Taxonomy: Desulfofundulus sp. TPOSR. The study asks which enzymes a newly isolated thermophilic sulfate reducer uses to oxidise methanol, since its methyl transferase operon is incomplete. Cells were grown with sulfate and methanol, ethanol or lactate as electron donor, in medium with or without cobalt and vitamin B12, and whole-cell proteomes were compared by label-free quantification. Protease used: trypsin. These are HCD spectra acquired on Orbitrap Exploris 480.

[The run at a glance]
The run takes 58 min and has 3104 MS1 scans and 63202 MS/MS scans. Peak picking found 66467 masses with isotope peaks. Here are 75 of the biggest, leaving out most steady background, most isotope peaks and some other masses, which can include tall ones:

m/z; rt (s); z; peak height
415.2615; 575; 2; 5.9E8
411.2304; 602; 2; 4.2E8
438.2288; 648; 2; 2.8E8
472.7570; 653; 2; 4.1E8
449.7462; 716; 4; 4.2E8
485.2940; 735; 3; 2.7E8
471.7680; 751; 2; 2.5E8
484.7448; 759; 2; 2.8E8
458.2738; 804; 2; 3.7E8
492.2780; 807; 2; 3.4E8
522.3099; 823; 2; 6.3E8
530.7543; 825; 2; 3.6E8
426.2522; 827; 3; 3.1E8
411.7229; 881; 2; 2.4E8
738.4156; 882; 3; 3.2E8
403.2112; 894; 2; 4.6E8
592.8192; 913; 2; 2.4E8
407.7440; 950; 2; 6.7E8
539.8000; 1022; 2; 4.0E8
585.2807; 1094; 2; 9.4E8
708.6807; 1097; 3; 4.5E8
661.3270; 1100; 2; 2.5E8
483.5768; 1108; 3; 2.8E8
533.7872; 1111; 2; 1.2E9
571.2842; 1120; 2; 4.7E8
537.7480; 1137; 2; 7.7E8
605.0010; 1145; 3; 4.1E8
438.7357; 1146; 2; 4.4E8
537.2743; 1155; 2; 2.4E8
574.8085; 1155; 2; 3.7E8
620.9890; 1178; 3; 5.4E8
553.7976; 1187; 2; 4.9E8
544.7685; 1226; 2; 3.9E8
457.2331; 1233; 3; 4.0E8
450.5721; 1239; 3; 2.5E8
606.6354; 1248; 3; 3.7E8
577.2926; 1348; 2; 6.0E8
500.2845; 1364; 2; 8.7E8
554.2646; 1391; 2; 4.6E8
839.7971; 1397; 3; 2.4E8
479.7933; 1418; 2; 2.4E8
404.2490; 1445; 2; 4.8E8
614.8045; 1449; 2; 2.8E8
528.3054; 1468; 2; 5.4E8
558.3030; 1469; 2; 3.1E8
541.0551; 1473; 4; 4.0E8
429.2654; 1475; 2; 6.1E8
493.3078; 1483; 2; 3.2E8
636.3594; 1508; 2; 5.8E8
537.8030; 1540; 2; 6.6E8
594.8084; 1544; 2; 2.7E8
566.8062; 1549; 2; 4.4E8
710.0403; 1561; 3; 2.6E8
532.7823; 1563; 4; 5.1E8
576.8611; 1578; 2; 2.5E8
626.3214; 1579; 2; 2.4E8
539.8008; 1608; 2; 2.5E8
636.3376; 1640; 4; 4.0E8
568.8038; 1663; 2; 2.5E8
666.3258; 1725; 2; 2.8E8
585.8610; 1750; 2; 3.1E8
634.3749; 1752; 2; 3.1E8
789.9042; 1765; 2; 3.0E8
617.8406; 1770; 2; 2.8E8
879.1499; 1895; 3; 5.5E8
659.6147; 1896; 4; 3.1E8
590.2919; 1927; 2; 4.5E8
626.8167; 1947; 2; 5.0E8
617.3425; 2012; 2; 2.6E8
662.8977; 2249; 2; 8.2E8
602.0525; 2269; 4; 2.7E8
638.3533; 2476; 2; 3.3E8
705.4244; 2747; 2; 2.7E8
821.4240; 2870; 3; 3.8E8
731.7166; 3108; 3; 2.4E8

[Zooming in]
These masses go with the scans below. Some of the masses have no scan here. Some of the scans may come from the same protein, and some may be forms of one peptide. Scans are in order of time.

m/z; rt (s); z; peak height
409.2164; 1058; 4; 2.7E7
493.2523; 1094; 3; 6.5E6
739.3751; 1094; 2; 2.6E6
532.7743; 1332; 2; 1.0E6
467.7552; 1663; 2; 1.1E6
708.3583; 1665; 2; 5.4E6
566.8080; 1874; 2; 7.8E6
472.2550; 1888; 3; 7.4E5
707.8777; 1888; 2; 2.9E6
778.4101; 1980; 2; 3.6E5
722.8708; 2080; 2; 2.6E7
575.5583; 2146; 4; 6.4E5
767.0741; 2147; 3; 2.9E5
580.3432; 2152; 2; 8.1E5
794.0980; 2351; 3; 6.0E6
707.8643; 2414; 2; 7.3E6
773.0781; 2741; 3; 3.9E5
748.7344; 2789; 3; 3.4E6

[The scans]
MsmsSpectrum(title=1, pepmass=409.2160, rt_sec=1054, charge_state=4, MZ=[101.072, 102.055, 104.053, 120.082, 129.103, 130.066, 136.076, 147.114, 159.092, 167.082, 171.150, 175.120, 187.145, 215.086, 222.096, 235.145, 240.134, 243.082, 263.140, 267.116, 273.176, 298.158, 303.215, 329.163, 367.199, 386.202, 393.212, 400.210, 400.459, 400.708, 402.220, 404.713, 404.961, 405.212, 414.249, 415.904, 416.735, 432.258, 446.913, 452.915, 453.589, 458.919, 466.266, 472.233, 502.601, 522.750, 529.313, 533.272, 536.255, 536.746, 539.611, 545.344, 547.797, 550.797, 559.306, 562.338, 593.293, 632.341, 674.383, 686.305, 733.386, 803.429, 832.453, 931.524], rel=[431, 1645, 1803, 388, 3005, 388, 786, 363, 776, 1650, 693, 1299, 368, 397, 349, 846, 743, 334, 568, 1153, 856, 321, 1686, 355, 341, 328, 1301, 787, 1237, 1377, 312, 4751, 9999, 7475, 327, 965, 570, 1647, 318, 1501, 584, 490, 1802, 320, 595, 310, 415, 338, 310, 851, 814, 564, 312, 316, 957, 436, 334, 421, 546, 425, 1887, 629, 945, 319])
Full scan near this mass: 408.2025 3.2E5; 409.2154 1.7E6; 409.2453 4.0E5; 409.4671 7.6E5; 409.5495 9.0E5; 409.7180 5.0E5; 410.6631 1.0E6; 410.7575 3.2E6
Marked peaks: 175.12: y1 +R, 303.22: y2 +K, 432.26: y3 +E, 545.34: y4 +L, 273.18: y4^2, 674.38: y5 +E, 803.43: y6 +E, 402.22: y6^2, 931.52: y7 +K, 466.27: y7^2, 559.31: y8^2 +W, 415.90: y9^3 +K, 458.92: y10^3 +E, 502.60: y11^3 +M, 414.25: y3-H2O, 393.21: y6-H2O^2, 550.80: y8-NH3^2, 243.08: b2-NH3, 686.31: b5-NH3, 536.26: b8-H2O^2, 536.75: b8-NH3^2, 101.07: a1, 404.71: prec-H2O^4, 404.96: prec-NH3^4, 102.06: Imm-E, 104.05: Imm-M, 159.09: Imm-W, 405.21: prec-NH3^4 13C
Rank 1: QMEKWKEELEKR, probability 0.99
Protein: TRAP-type C4-dicarboxylate transport system, substrate-binding protein (SAMN02745219_00230, A0A1M6APT6, Desulfofundulus thermosubterraneus)

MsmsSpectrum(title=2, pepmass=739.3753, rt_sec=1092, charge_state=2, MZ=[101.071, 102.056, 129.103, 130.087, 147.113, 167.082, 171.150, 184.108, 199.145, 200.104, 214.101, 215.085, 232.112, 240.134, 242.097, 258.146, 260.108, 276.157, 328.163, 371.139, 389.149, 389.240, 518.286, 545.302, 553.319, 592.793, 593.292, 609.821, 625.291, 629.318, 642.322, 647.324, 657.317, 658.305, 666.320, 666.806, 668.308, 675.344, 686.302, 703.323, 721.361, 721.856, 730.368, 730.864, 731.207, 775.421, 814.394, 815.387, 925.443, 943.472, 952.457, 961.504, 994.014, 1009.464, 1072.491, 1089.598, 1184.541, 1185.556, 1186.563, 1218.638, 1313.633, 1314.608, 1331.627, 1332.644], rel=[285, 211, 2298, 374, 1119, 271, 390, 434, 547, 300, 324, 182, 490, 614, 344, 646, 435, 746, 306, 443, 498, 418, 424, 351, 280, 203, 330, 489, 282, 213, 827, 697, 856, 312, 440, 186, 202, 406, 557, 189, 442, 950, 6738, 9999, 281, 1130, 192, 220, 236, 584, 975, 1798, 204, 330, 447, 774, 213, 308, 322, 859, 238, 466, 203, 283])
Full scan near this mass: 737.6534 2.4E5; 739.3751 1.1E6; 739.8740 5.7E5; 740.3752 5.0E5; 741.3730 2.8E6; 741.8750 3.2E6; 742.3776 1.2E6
Compared with scan 1, this peptide measures about 156.10 Da lighter. Shifted by that mass: that scan's y2 to 147.11 (y1 here), y3 to 276.16 (y2 here), y4 to 389.24 (y3 here), y5 to 518.29 (y4 here), y6 to 647.32 (y5 here).
Marked peaks: 147.11: y1 +K, 276.16: y2 +E, 389.24: y3 +L, 518.29: y4 +E, 647.32: y5 +E, 775.42: y6 +K, 961.50: y7 +W, 1089.60: y8 +K, 545.30: y8^2, 1218.64: y9 +E, 609.82: y9^2, 675.34: y10^2 +M, 260.11: b2 +QM, 389.15: b3 +E, 703.32: b5 +KW, 1331.63: b10, 666.32: b10^2, 129.10: y1-H2O, 130.09: y1-NH3, 258.15: y2-H2O, 629.32: y5-H2O, 1332.64: y10-NH3, 242.10: b2-H2O, 371.14: b3-H2O, 686.30: b5-NH3, 814.39: b6-NH3, 1072.49: b8-NH3, 1185.56: b9-NH3, 592.79: b9-H2O^2, 593.29: b9-NH3^2, 1313.63: b10-H2O, 1314.61: b10-NH3, 657.32: b10-H2O^2, 101.07: a1, 232.11: a2, 730.37: prec-H2O^2, 730.86: prec-NH3^2, 102.06: Imm-E, 1186.56: b9-NH3 13C
Rank 1: QMEKWKEELEK, probability 0.99
Protein: TRAP-type C4-dicarboxylate transport system, substrate-binding protein (SAMN02745219_00230, A0A1M6APT6, Desulfofundulus thermosubterraneus)

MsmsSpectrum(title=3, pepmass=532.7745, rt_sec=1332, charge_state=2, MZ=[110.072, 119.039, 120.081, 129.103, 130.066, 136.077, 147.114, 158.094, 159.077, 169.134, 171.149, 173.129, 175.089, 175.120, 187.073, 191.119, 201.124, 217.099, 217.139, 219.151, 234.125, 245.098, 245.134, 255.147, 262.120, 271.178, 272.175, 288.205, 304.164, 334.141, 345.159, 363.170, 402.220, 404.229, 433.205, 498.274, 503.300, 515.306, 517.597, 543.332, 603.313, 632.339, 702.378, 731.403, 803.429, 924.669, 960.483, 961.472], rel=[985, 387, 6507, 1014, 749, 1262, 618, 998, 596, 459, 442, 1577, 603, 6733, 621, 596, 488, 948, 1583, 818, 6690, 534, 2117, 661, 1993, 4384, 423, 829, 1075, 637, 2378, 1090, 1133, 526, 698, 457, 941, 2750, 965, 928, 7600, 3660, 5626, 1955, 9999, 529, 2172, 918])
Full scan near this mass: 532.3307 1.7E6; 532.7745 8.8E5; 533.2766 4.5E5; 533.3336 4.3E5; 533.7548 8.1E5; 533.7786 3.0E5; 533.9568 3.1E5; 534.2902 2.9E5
Marked peaks: 175.12: y1 +R, 304.16: y2 +E, 433.21: y3 +E, 603.31: y5 +AV, 702.38: y6 +V, 803.43: y7 +T, 402.22: y7^2, 262.12: b2 +NF, 363.17: b3 +T, 632.34: b6 +VAV, 158.09: y1-NH3, 345.16: b3-H2O, 234.13: a2, 173.13: internal TV-CO, 201.12: internal TV, 120.08: Imm-F
Rank 1: NFTVAVEER, probability 0.99
Protein: DNA mismatch repair protein MutS (mutS, A0A1M6BMV7, Desulfofundulus thermosubterraneus)

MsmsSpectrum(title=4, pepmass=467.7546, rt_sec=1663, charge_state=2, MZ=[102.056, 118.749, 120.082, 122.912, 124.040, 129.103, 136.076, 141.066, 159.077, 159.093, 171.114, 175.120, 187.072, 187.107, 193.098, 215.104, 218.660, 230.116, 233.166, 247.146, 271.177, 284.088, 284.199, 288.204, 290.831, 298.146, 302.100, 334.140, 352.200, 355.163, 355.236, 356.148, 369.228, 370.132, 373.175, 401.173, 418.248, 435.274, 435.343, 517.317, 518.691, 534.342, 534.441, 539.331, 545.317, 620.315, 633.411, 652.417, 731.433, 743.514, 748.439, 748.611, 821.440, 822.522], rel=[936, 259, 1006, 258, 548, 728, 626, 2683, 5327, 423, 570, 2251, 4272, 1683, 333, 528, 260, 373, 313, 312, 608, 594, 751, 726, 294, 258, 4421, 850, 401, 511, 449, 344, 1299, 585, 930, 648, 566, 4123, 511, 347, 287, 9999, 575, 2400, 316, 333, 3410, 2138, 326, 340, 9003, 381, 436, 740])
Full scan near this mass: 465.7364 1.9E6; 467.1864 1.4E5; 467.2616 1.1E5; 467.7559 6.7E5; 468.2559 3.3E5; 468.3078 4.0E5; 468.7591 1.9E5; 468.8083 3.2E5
Marked peaks: 175.12: y1 +R, 288.20: y2 +L, 435.27: y3 +F, 534.34: y4 +V, 633.41: y5 +V, 748.44: y6 +D, 187.07: b2 +GE, 302.10: b3 +D, 401.17: b4 +V, 271.18: y2-NH3, 418.25: y3-NH3, 517.32: y4-NH3, 284.09: b3-H2O, 159.08: a2, 373.18: a4, 187.11: internal DV-CO, 215.10: internal DV, 247.15: internal VF, 102.06: Imm-E, 120.08: Imm-F
Rank 1: GEDVVFLR, probability 0.99
Protein: DNA mismatch repair protein MutS (mutS, A0A1M6BMV7, Desulfofundulus thermosubterraneus)

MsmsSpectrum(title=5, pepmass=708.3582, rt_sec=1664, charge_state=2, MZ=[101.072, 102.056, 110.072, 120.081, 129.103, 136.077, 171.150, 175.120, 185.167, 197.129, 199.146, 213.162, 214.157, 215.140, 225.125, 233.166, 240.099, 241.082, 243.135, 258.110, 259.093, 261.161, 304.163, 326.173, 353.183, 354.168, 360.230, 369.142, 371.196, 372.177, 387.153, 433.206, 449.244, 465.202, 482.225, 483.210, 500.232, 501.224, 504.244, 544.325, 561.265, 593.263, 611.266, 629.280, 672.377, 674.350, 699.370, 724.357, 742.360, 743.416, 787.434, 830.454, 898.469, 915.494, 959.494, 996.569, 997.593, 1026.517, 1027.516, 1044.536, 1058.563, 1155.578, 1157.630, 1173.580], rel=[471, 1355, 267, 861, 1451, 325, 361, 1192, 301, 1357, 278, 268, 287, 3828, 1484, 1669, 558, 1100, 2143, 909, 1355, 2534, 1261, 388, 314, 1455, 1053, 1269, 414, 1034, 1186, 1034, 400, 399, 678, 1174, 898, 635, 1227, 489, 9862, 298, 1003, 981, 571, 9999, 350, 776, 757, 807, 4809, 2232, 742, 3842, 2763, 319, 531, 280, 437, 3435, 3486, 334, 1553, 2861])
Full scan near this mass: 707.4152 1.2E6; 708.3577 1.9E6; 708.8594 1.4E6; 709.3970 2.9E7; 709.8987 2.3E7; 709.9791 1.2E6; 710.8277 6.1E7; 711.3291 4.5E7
Marked peaks: 175.12: y1 +R, 304.16: y2 +E, 433.21: y3 +E, 504.24: y4 +A, 561.27: y5 +G, 674.35: y6 +L, 787.43: y7 +I, 915.49: y8 +Q, 1044.54: y9 +E, 1173.58: y10 +E, 243.14: b2 +EL, 372.18: b3 +E, 501.22: b4 +E, 629.28: b5 +Q, 742.36: b6 +I, 898.47: y8-NH3, 449.24: y8-H2O^2, 1026.52: y9-H2O, 1027.52: y9-NH3, 1155.58: y10-H2O, 225.13: b2-H2O, 354.17: b3-H2O, 483.21: b4-H2O, 611.27: b5-H2O, 724.36: b6-H2O, 102.06: a1, 215.14: a2, 240.10: internal EQ-H2O, 241.08: internal EE-H2O, 258.11: internal EQ, 259.09: internal EE, 353.18: internal EQI-H2O, 369.14: internal EEQ-H2O, 371.20: internal EQI, 387.15: internal EEQ, 101.07: Imm-Q
Rank 1: ELEEQILGAEER, probability 0.99
Protein: DNA mismatch repair protein MutS (mutS, A0A1M6BMV7, Desulfofundulus thermosubterraneus)

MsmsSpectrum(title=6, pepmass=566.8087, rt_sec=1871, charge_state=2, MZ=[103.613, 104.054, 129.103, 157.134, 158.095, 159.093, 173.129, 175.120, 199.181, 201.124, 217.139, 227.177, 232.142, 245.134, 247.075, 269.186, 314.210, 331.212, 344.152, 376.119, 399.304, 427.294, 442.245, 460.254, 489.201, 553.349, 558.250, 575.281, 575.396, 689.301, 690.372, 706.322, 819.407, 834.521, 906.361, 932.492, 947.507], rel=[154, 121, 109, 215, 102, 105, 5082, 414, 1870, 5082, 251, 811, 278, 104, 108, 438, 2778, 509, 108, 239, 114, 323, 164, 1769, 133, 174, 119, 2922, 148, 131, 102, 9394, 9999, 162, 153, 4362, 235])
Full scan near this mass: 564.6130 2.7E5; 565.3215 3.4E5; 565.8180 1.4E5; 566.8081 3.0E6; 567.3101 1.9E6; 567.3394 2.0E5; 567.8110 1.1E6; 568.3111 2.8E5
Marked peaks: 175.12: y1 +R, 232.14: y2 +G, 331.21: y3 +V, 460.25: y4 +E, 575.28: y5 +D, 706.32: y6 +M, 819.41: y7 +I, 932.49: y8 +I, 201.12: b2 +SL, 314.21: b3 +I, 427.29: b4 +I, 158.10: y1-NH3, 442.25: y4-H2O, 558.25: y5-NH3, 689.30: y6-NH3, 173.13: a2, 199.18: internal LI-CO, 217.14: internal IM-CO, 227.18: internal LI, 245.13: internal IM, 247.08: internal MD, 376.12: internal MDE, 489.20: internal IMDE, 104.05: Imm-M
Rank 1: SLIIMDEVGR, probability 0.70; else SLILMDEVGR, probability 0.30
Protein: DNA mismatch repair protein MutS (mutS, A0A1M6BMV7, Desulfofundulus thermosubterraneus)

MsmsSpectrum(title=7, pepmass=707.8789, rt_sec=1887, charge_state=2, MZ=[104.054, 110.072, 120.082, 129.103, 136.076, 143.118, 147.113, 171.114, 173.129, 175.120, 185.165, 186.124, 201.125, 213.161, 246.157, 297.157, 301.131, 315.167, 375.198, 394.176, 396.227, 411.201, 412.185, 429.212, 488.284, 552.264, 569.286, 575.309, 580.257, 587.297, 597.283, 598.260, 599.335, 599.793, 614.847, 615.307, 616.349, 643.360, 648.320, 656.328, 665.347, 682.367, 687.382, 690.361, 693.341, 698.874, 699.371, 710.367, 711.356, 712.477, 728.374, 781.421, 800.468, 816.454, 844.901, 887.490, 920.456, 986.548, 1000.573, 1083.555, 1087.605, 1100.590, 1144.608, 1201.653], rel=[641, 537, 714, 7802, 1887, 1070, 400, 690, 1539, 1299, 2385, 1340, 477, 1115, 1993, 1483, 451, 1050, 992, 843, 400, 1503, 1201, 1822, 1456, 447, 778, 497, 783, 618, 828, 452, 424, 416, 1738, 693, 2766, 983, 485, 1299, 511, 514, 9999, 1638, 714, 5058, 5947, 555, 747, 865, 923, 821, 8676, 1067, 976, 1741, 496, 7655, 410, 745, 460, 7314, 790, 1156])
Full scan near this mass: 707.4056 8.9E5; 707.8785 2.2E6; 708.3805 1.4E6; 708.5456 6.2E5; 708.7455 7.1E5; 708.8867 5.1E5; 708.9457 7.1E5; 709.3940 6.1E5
Marked peaks: 175.12: y1 +R, 246.16: y2 +A, 375.20: y3 +E, 488.28: y4 +L, 616.35: y5 +Q, 687.38: y6 +A, 800.47: y7 +L, 986.55: y8 +W, 1100.59: y9 +N, 614.85: y10^2 +K, 643.36: y11^2 +G, 315.17: b3 +EGK, 429.21: b4 +N, 728.37: b6 +WL, 1083.56: y9-NH3, 297.16: b3-H2O, 411.20: b4-H2O, 412.19: b4-NH3, 597.28: b5-H2O, 598.26: b5-NH3, 710.37: b6-H2O, 711.36: b6-NH3, 698.87: prec-H2O^2, 699.37: prec-NH3^2, 186.12: internal GK, 301.13: internal NW
Rank 1: EGKNWLAQLEAR, probability 0.99
Protein: DNA mismatch repair protein MutS (mutS, A0A1M6BMV7, Desulfofundulus thermosubterraneus)

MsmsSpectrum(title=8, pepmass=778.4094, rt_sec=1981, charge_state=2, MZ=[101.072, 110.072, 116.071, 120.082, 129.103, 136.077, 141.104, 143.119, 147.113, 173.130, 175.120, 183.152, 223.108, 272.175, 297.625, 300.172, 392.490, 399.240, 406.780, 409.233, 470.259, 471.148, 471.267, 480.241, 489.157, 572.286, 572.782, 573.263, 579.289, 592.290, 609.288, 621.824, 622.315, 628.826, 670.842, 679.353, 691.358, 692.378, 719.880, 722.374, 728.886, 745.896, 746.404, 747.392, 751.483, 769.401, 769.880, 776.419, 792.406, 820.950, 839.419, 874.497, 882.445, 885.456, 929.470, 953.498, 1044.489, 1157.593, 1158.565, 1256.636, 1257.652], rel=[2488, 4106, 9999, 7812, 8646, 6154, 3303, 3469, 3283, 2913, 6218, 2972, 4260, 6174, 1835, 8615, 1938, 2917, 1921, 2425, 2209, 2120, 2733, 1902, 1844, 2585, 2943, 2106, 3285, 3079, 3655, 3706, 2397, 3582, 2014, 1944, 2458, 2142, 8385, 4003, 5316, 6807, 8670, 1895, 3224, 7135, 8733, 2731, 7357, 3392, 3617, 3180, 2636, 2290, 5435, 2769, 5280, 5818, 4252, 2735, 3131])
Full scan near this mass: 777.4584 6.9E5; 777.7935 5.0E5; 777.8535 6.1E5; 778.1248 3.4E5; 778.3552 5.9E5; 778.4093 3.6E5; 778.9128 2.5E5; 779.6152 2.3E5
Marked peaks: 175.12: y1 +R, 592.29: y6, 691.36: y7 +V, 792.41: y8 +T, 929.47: y9 +H, 1044.49: y10 +D, 1157.59: y11 +L, 579.29: y11^2, 1256.64: y12 +V, 628.83: y12^2, 300.17: b2 +LW, 399.24: b3 +V, 746.40: b6-H2O, 272.18: a2, 769.40: prec-H2O^2, 110.07: Imm-H
Rank 1: LWVLDHTVTAMGGR, probability 0.99
Protein: DNA mismatch repair protein MutS (mutS, A0A1M6BMV7, Desulfofundulus thermosubterraneus)

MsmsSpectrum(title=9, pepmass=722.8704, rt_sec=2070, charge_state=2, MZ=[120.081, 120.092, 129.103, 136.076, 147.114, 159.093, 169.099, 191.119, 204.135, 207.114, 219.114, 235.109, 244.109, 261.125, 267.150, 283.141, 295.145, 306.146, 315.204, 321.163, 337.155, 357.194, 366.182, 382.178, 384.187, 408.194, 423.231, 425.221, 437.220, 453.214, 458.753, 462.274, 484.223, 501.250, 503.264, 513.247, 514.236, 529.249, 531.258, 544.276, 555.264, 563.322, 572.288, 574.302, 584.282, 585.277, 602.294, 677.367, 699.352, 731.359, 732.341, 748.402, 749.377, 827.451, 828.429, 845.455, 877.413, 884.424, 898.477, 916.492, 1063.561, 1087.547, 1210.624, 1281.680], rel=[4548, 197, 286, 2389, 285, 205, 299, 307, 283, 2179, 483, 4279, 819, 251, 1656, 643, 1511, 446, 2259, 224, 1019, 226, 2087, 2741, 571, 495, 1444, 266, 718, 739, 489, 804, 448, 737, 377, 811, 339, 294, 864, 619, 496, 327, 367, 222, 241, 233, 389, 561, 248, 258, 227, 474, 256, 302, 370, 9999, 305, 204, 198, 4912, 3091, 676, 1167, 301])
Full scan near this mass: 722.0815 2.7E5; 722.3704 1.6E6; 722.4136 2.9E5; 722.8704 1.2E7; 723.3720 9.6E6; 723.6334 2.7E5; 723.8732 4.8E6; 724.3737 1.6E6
Marked peaks: 147.11: y1 +K, 315.20: y3 +PA, 462.27: y4 +F, 563.32: y5 +T, 677.37: y6 +N, 748.40: y7 +A, 845.46: y8 +P, 423.23: y8^2, 916.49: y9 +A, 458.75: y9^2, 1063.56: y10 +F, 1210.62: y11 +F, 1281.68: y12 +A, 235.11: b2 +YA, 382.18: b3 +F, 529.25: b4 +F, 129.10: y1-H2O, 827.45: y8-H2O, 828.43: y8-NH3, 898.48: y9-H2O, 207.11: a2, 501.25: a4, 169.10: internal AP, 191.12: internal AF-CO, 219.11: internal AF, 267.15: internal FF-CO, 283.14: internal PAN, 295.15: internal FF, 366.18: internal AFF, 384.19: internal PANT, 437.22: internal AFFA, 531.26: internal PANTF, 120.08: Imm-F, 136.08: Imm-Y
Rank 1: YAFFAPANTFPAK, probability 0.99
Protein: TRAP-type C4-dicarboxylate transport system, substrate-binding protein (SAMN02745219_00230, A0A1M6APT6, Desulfofundulus thermosubterraneus)

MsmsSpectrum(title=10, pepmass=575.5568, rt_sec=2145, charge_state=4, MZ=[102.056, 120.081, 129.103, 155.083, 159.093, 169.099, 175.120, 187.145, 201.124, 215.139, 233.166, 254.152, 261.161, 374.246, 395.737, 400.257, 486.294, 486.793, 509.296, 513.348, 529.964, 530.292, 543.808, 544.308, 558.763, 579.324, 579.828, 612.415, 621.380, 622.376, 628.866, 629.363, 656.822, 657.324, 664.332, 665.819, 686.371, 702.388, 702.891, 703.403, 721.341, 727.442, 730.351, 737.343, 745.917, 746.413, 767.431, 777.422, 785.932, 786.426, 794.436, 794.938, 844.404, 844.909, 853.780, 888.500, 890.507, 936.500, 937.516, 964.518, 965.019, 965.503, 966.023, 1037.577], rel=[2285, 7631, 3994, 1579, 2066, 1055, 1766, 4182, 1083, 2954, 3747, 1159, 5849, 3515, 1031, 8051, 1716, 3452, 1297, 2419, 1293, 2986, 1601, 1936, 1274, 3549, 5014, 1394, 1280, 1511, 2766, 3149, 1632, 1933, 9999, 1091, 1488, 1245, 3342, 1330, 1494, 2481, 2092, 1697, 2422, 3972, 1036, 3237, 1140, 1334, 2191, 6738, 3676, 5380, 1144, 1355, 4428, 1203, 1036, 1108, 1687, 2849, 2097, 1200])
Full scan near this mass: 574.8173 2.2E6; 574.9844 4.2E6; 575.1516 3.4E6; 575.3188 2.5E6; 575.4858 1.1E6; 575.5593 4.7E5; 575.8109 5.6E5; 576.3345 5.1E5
Marked peaks: 400.26: y4, 513.35: y5 +L, 612.42: y6 +V, 727.44: y7 +D, 215.14: b2 +TL, 558.76: b9^2, 665.82: b11^2 +LT, 730.35: b12^2 +E, 844.40: b14^2 +LD, 129.10: y1-H2O, 656.82: b11-H2O^2, 721.34: b12-H2O^2, 187.15: a2, 254.15: internal PGV, 102.06: Imm-E, 120.08: Imm-F, 657.32: b11-H2O^2 13C, 844.91: b14^2 13C
Rank 1: TLFSTHYHELTELDVLPGVK, probability 0.90
Protein: DNA mismatch repair protein MutS (mutS, A0A1M6BMV7, Desulfofundulus thermosubterraneus)

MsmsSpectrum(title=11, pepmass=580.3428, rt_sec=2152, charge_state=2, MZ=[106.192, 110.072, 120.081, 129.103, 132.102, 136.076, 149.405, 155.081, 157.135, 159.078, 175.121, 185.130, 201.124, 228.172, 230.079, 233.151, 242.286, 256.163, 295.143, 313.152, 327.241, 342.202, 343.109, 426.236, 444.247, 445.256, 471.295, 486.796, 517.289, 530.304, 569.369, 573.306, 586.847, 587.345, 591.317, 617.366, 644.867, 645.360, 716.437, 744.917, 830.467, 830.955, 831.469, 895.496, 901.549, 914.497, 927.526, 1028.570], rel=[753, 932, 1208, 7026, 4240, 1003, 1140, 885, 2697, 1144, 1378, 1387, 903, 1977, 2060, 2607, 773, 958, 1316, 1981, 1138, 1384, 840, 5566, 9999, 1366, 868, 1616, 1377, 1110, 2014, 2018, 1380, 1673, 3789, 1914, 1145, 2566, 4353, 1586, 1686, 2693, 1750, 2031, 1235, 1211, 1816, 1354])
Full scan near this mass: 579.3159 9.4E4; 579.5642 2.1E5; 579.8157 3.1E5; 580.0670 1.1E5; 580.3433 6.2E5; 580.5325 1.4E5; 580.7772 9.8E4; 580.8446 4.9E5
Marked peaks: 132.10: y1 +L, 233.15: y2 +T, 444.25: y5 +PGG, 591.32: y6 +F, 228.17: b2 +VK, 327.24: b3 +V, 569.37: b5 +EL, 716.44: b6 +F, 927.53: b9 +PGG, 426.24: y5-H2O, 573.31: y6-H2O, 914.50: y9-H2O, 155.08: internal PG, 159.08: internal GT, 313.15: internal PGGT, 342.20: internal VEL, 120.08: Imm-F
Rank 1: VKVELFPGGTL, probability 0.99
Protein: TRAP-type C4-dicarboxylate transport system, substrate-binding protein (SAMN02745219_00230, A0A1M6APT6, Desulfofundulus thermosubterraneus)

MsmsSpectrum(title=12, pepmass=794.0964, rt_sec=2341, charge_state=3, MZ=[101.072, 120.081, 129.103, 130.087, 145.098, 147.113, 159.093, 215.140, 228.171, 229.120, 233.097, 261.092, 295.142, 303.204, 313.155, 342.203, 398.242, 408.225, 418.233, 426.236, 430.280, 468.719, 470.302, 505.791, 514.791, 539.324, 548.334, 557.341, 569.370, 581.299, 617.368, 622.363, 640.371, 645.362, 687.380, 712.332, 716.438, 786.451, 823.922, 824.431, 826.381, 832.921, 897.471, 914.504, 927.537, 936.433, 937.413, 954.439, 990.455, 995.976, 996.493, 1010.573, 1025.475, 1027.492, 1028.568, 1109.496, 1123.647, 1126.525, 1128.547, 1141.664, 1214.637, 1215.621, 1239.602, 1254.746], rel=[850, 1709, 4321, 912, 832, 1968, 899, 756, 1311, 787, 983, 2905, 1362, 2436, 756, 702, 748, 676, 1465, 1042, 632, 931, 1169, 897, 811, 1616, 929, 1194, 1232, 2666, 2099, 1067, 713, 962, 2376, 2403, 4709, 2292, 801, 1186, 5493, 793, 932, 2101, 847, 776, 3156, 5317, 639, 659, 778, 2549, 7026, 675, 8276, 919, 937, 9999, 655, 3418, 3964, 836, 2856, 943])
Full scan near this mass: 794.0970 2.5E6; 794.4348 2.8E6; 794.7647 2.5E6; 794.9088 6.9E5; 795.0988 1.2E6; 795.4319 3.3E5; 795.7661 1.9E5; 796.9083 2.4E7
Relative to scan 11, this peptide measures about 1220.60 Da heavier. Recurring here: that scan's b2, b5, b6 and b9.
Marked peaks: 147.11: y1 +K, 303.20: y3 +GV, 418.23: y4 +D, 581.30: y5 +Y, 712.33: y6 +M, 826.38: y7 +N, 954.44: y8 +Q, 1025.48: y9 +A, 1126.53: y10 +T, 1239.60: y11 +L, 832.92: y16^2, 228.17: b2 +VK, 569.37: b5 +VEL, 716.44: b6 +F, 927.54: b9 +PGG, 1028.57: b10 +T, 514.79: b10^2, 1141.66: b11 +L, 1254.75: b12 +L, 129.10: y1-H2O, 130.09: y1-NH3, 936.43: y8-H2O, 937.41: y8-NH3, 468.72: y8-H2O^2, 1109.50: y10-NH3, 823.92: y16-H2O^2, 398.24: b7-H2O^2, 1010.57: b10-H2O, 505.79: b10-H2O^2, 1123.65: b11-H2O, 215.14: internal TL, 229.12: internal VE, 342.20: internal VEL, 426.24: internal PGGTL, 470.30: internal KVEL, 539.32: internal PGGTLL, 101.07: Imm-Q, 120.08: Imm-F, 824.43: y16-H2O^2 13C
Rank 1: VKVELFPGGTLLTAQNMYDGVK, probability 0.99
Protein: TRAP-type C4-dicarboxylate transport system, substrate-binding protein (SAMN02745219_00230, A0A1M6APT6, Desulfofundulus thermosubterraneus)

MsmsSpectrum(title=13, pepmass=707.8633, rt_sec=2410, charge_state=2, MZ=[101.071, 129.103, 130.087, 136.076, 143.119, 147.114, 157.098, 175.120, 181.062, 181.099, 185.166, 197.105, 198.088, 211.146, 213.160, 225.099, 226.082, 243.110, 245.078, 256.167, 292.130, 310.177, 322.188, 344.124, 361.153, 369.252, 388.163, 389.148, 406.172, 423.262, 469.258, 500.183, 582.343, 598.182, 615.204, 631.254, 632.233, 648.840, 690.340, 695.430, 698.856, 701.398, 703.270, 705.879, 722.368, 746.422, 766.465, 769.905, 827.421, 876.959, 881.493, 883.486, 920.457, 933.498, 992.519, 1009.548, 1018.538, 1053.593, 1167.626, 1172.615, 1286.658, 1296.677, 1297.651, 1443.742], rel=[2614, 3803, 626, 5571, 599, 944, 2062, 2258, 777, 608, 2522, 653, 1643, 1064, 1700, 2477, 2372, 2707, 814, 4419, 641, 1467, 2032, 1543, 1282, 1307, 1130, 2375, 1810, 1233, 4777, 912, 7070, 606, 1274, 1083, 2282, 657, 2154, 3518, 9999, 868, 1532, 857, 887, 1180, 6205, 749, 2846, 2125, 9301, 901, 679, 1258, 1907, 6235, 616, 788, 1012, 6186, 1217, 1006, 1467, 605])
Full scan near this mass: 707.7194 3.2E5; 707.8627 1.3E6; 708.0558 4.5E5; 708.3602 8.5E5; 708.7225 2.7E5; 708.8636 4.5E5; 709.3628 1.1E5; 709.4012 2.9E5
Marked peaks: 175.12: y1 +R, 322.19: y2 +F, 469.26: y3 +F, 582.34: y4 +L, 695.43: y5 +I, 766.47: y6 +A, 881.49: y7 +D, 1009.55: y8 +Q, 1172.62: y9 +Y, 1286.66: y10 +N, 243.11: b2 +QN, 406.17: b3 +Y, 992.52: y8-NH3, 225.10: b2-H2O, 226.08: b2-NH3, 388.16: b3-H2O, 389.15: b3-NH3, 631.25: b5-H2O, 632.23: b5-NH3, 703.27: b6-NH3, 101.07: a1, 698.86: prec-H2O^2, 292.13: internal YQ, 136.08: Imm-Y
Rank 1: QNYQDAILFFR, probability 0.99
Protein: DNA mismatch repair protein MutS (mutS, A0A1M6BMV7, Desulfofundulus thermosubterraneus)
Likely interfering peptide: GVVLVDEIENGLHHSVLYK, 3+, precursor 707.72. Ions: 147.11: y1, 157.10: b2, 256.17: b3, 310.18: y2, 369.25: b4, 423.26: y3, 746.42: y6, 883.49: y7, 1053.59: y9, 1167.63: y10, 1296.68: y11

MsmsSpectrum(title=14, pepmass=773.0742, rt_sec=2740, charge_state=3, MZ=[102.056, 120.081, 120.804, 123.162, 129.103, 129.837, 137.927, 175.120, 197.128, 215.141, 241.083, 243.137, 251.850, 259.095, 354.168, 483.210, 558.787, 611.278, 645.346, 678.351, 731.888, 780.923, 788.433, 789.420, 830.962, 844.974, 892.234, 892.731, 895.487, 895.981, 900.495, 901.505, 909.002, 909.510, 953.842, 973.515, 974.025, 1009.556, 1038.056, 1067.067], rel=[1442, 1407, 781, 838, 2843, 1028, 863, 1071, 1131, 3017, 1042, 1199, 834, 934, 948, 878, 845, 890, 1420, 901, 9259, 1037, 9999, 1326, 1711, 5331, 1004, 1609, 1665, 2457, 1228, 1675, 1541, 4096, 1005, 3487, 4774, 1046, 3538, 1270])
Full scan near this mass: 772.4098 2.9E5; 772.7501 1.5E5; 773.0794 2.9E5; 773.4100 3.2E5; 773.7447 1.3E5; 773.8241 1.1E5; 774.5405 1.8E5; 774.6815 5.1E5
Marked peaks: 175.12: y1 +R, 731.89: y12^2, 788.43: y13^2 +L, 844.97: y14^2 +I, 909.00: y15^2 +Q, 973.52: y16^2 +E, 1038.06: y17^2 +E, 243.14: b2 +EL, 789.42: y6-H2O, 900.50: y15-NH3^2, 354.17: b3-H2O, 483.21: b4-H2O, 611.28: b5-H2O, 102.06: a1, 215.14: a2, 241.08: internal EE-H2O, 259.10: internal EE, 974.03: y16^2 13C
Rank 1: ELEEQILGAEERLVQLEYR, probability 0.90
Protein: DNA mismatch repair protein MutS (mutS, A0A1M6BMV7, Desulfofundulus thermosubterraneus)

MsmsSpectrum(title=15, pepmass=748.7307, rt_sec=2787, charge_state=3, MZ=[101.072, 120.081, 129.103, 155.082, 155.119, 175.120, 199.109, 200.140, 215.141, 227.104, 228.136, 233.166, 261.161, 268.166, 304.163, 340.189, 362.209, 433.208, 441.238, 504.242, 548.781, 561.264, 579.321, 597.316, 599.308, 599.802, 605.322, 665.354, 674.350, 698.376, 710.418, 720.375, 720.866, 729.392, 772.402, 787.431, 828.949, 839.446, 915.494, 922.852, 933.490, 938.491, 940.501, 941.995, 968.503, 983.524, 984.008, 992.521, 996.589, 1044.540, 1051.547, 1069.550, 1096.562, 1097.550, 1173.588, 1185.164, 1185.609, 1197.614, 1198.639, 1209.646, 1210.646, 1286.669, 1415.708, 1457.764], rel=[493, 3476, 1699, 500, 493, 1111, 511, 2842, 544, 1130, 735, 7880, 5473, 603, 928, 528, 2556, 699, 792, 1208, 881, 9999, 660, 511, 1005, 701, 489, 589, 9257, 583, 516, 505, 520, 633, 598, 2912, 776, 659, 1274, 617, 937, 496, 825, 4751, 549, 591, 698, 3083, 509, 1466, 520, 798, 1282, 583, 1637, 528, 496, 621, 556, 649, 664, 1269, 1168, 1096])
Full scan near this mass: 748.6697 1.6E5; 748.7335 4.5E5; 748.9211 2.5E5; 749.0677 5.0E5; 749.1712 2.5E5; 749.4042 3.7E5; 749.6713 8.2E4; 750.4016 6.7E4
Relative to scan 5, the neutral mass is about 828.47 Da heavier. The peaks in common include that scan's y3, y4, y5, y6, y7, y8, y9 and y10. Moved by the same mass: scan 5's b5 to 1457.76 (b12 here).
Marked peaks: 175.12: y1 +R, 304.16: y2 +E, 433.21: y3 +E, 504.24: y4 +A, 561.26: y5 +G, 674.35: y6 +L, 787.43: y7 +I, 915.49: y8 +Q, 1044.54: y9 +E, 1173.59: y10 +E, 1286.67: y11 +L, 1415.71: y12 +E, 772.40: y13^2 +K, 828.95: y14^2 +L, 942.00: y16^2 +PE, 992.52: y17^2 +T, 261.16: b2 +FI, 362.21: b3 +T, 665.35: b11^2, 1457.76: b12 +Q, 729.39: b12^2, 933.49: y16-NH3^2, 983.52: y17-H2O^2, 984.01: y17-NH3^2, 720.38: b12-H2O^2, 720.87: b12-NH3^2, 233.17: a2, 199.11: internal TP, 215.14: internal IT, 227.10: internal PE, 340.19: internal PEL, 441.24: internal ITPE, 101.07: Imm-Q, 120.08: Imm-F
Rank 1: FITPELKELEEQILGAEER, probability 0.99
Protein: DNA mismatch repair protein MutS (mutS, A0A1M6BMV7, Desulfofundulus thermosubterraneus)

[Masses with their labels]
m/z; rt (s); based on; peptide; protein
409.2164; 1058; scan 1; QMEKWKEELEKR; TRAP-type C4-dicarboxylate transport system, substrate-binding protein (A0A1M6APT6)
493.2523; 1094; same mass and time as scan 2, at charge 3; QMEKWKEELEK; TRAP-type C4-dicarboxylate transport system, substrate-binding protein (A0A1M6APT6)
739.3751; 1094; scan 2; QMEKWKEELEK; TRAP-type C4-dicarboxylate transport system, substrate-binding protein (A0A1M6APT6)
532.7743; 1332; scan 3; NFTVAVEER; mutS
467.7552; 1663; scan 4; GEDVVFLR; mutS
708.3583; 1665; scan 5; ELEEQILGAEER; mutS
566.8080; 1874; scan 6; SLIIMDEVGR (I or L uncertain); mutS
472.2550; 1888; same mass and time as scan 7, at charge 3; EGKNWLAQLEAR; mutS
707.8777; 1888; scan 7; EGKNWLAQLEAR; mutS
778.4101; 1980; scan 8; LWVLDHTVTAMGGR; mutS
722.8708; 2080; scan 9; YAFFAPANTFPAK; TRAP-type C4-dicarboxylate transport system, substrate-binding protein (A0A1M6APT6)
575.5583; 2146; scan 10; TLFSTHYHELTELDVLPGVK; mutS
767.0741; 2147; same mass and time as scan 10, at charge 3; TLFSTHYHELTELDVLPGVK; mutS
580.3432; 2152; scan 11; VKVELFPGGTL; TRAP-type C4-dicarboxylate transport system, substrate-binding protein (A0A1M6APT6)
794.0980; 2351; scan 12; VKVELFPGGTLLTAQNMYDGVK; TRAP-type C4-dicarboxylate transport system, substrate-binding protein (A0A1M6APT6)
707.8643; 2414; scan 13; QNYQDAILFFR; mutS
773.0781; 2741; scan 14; ELEEQILGAEERLVQLEYR; mutS
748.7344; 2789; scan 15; FITPELKELEEQILGAEER; mutS

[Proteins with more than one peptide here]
- Scans 1, 2, 9, 11 and 12: 5 peptides of TRAP-type C4-dicarboxylate transport system, substrate-binding protein (SAMN02745219_00230, A0A1M6APT6, Desulfofundulus thermosubterraneus). These scans cover residues 47-71 and 76-97 of its 352 residues.
- Scans 3, 4, 5, 6, 7, 8, 10, 13, 14 and 15: 10 peptides of DNA mismatch repair protein MutS (mutS, A0A1M6BMV7, Desulfofundulus thermosubterraneus). These scans cover residues 16-26, 290-303, 443-454, 502-527, 690-699 and 725-761 of its 868 residues.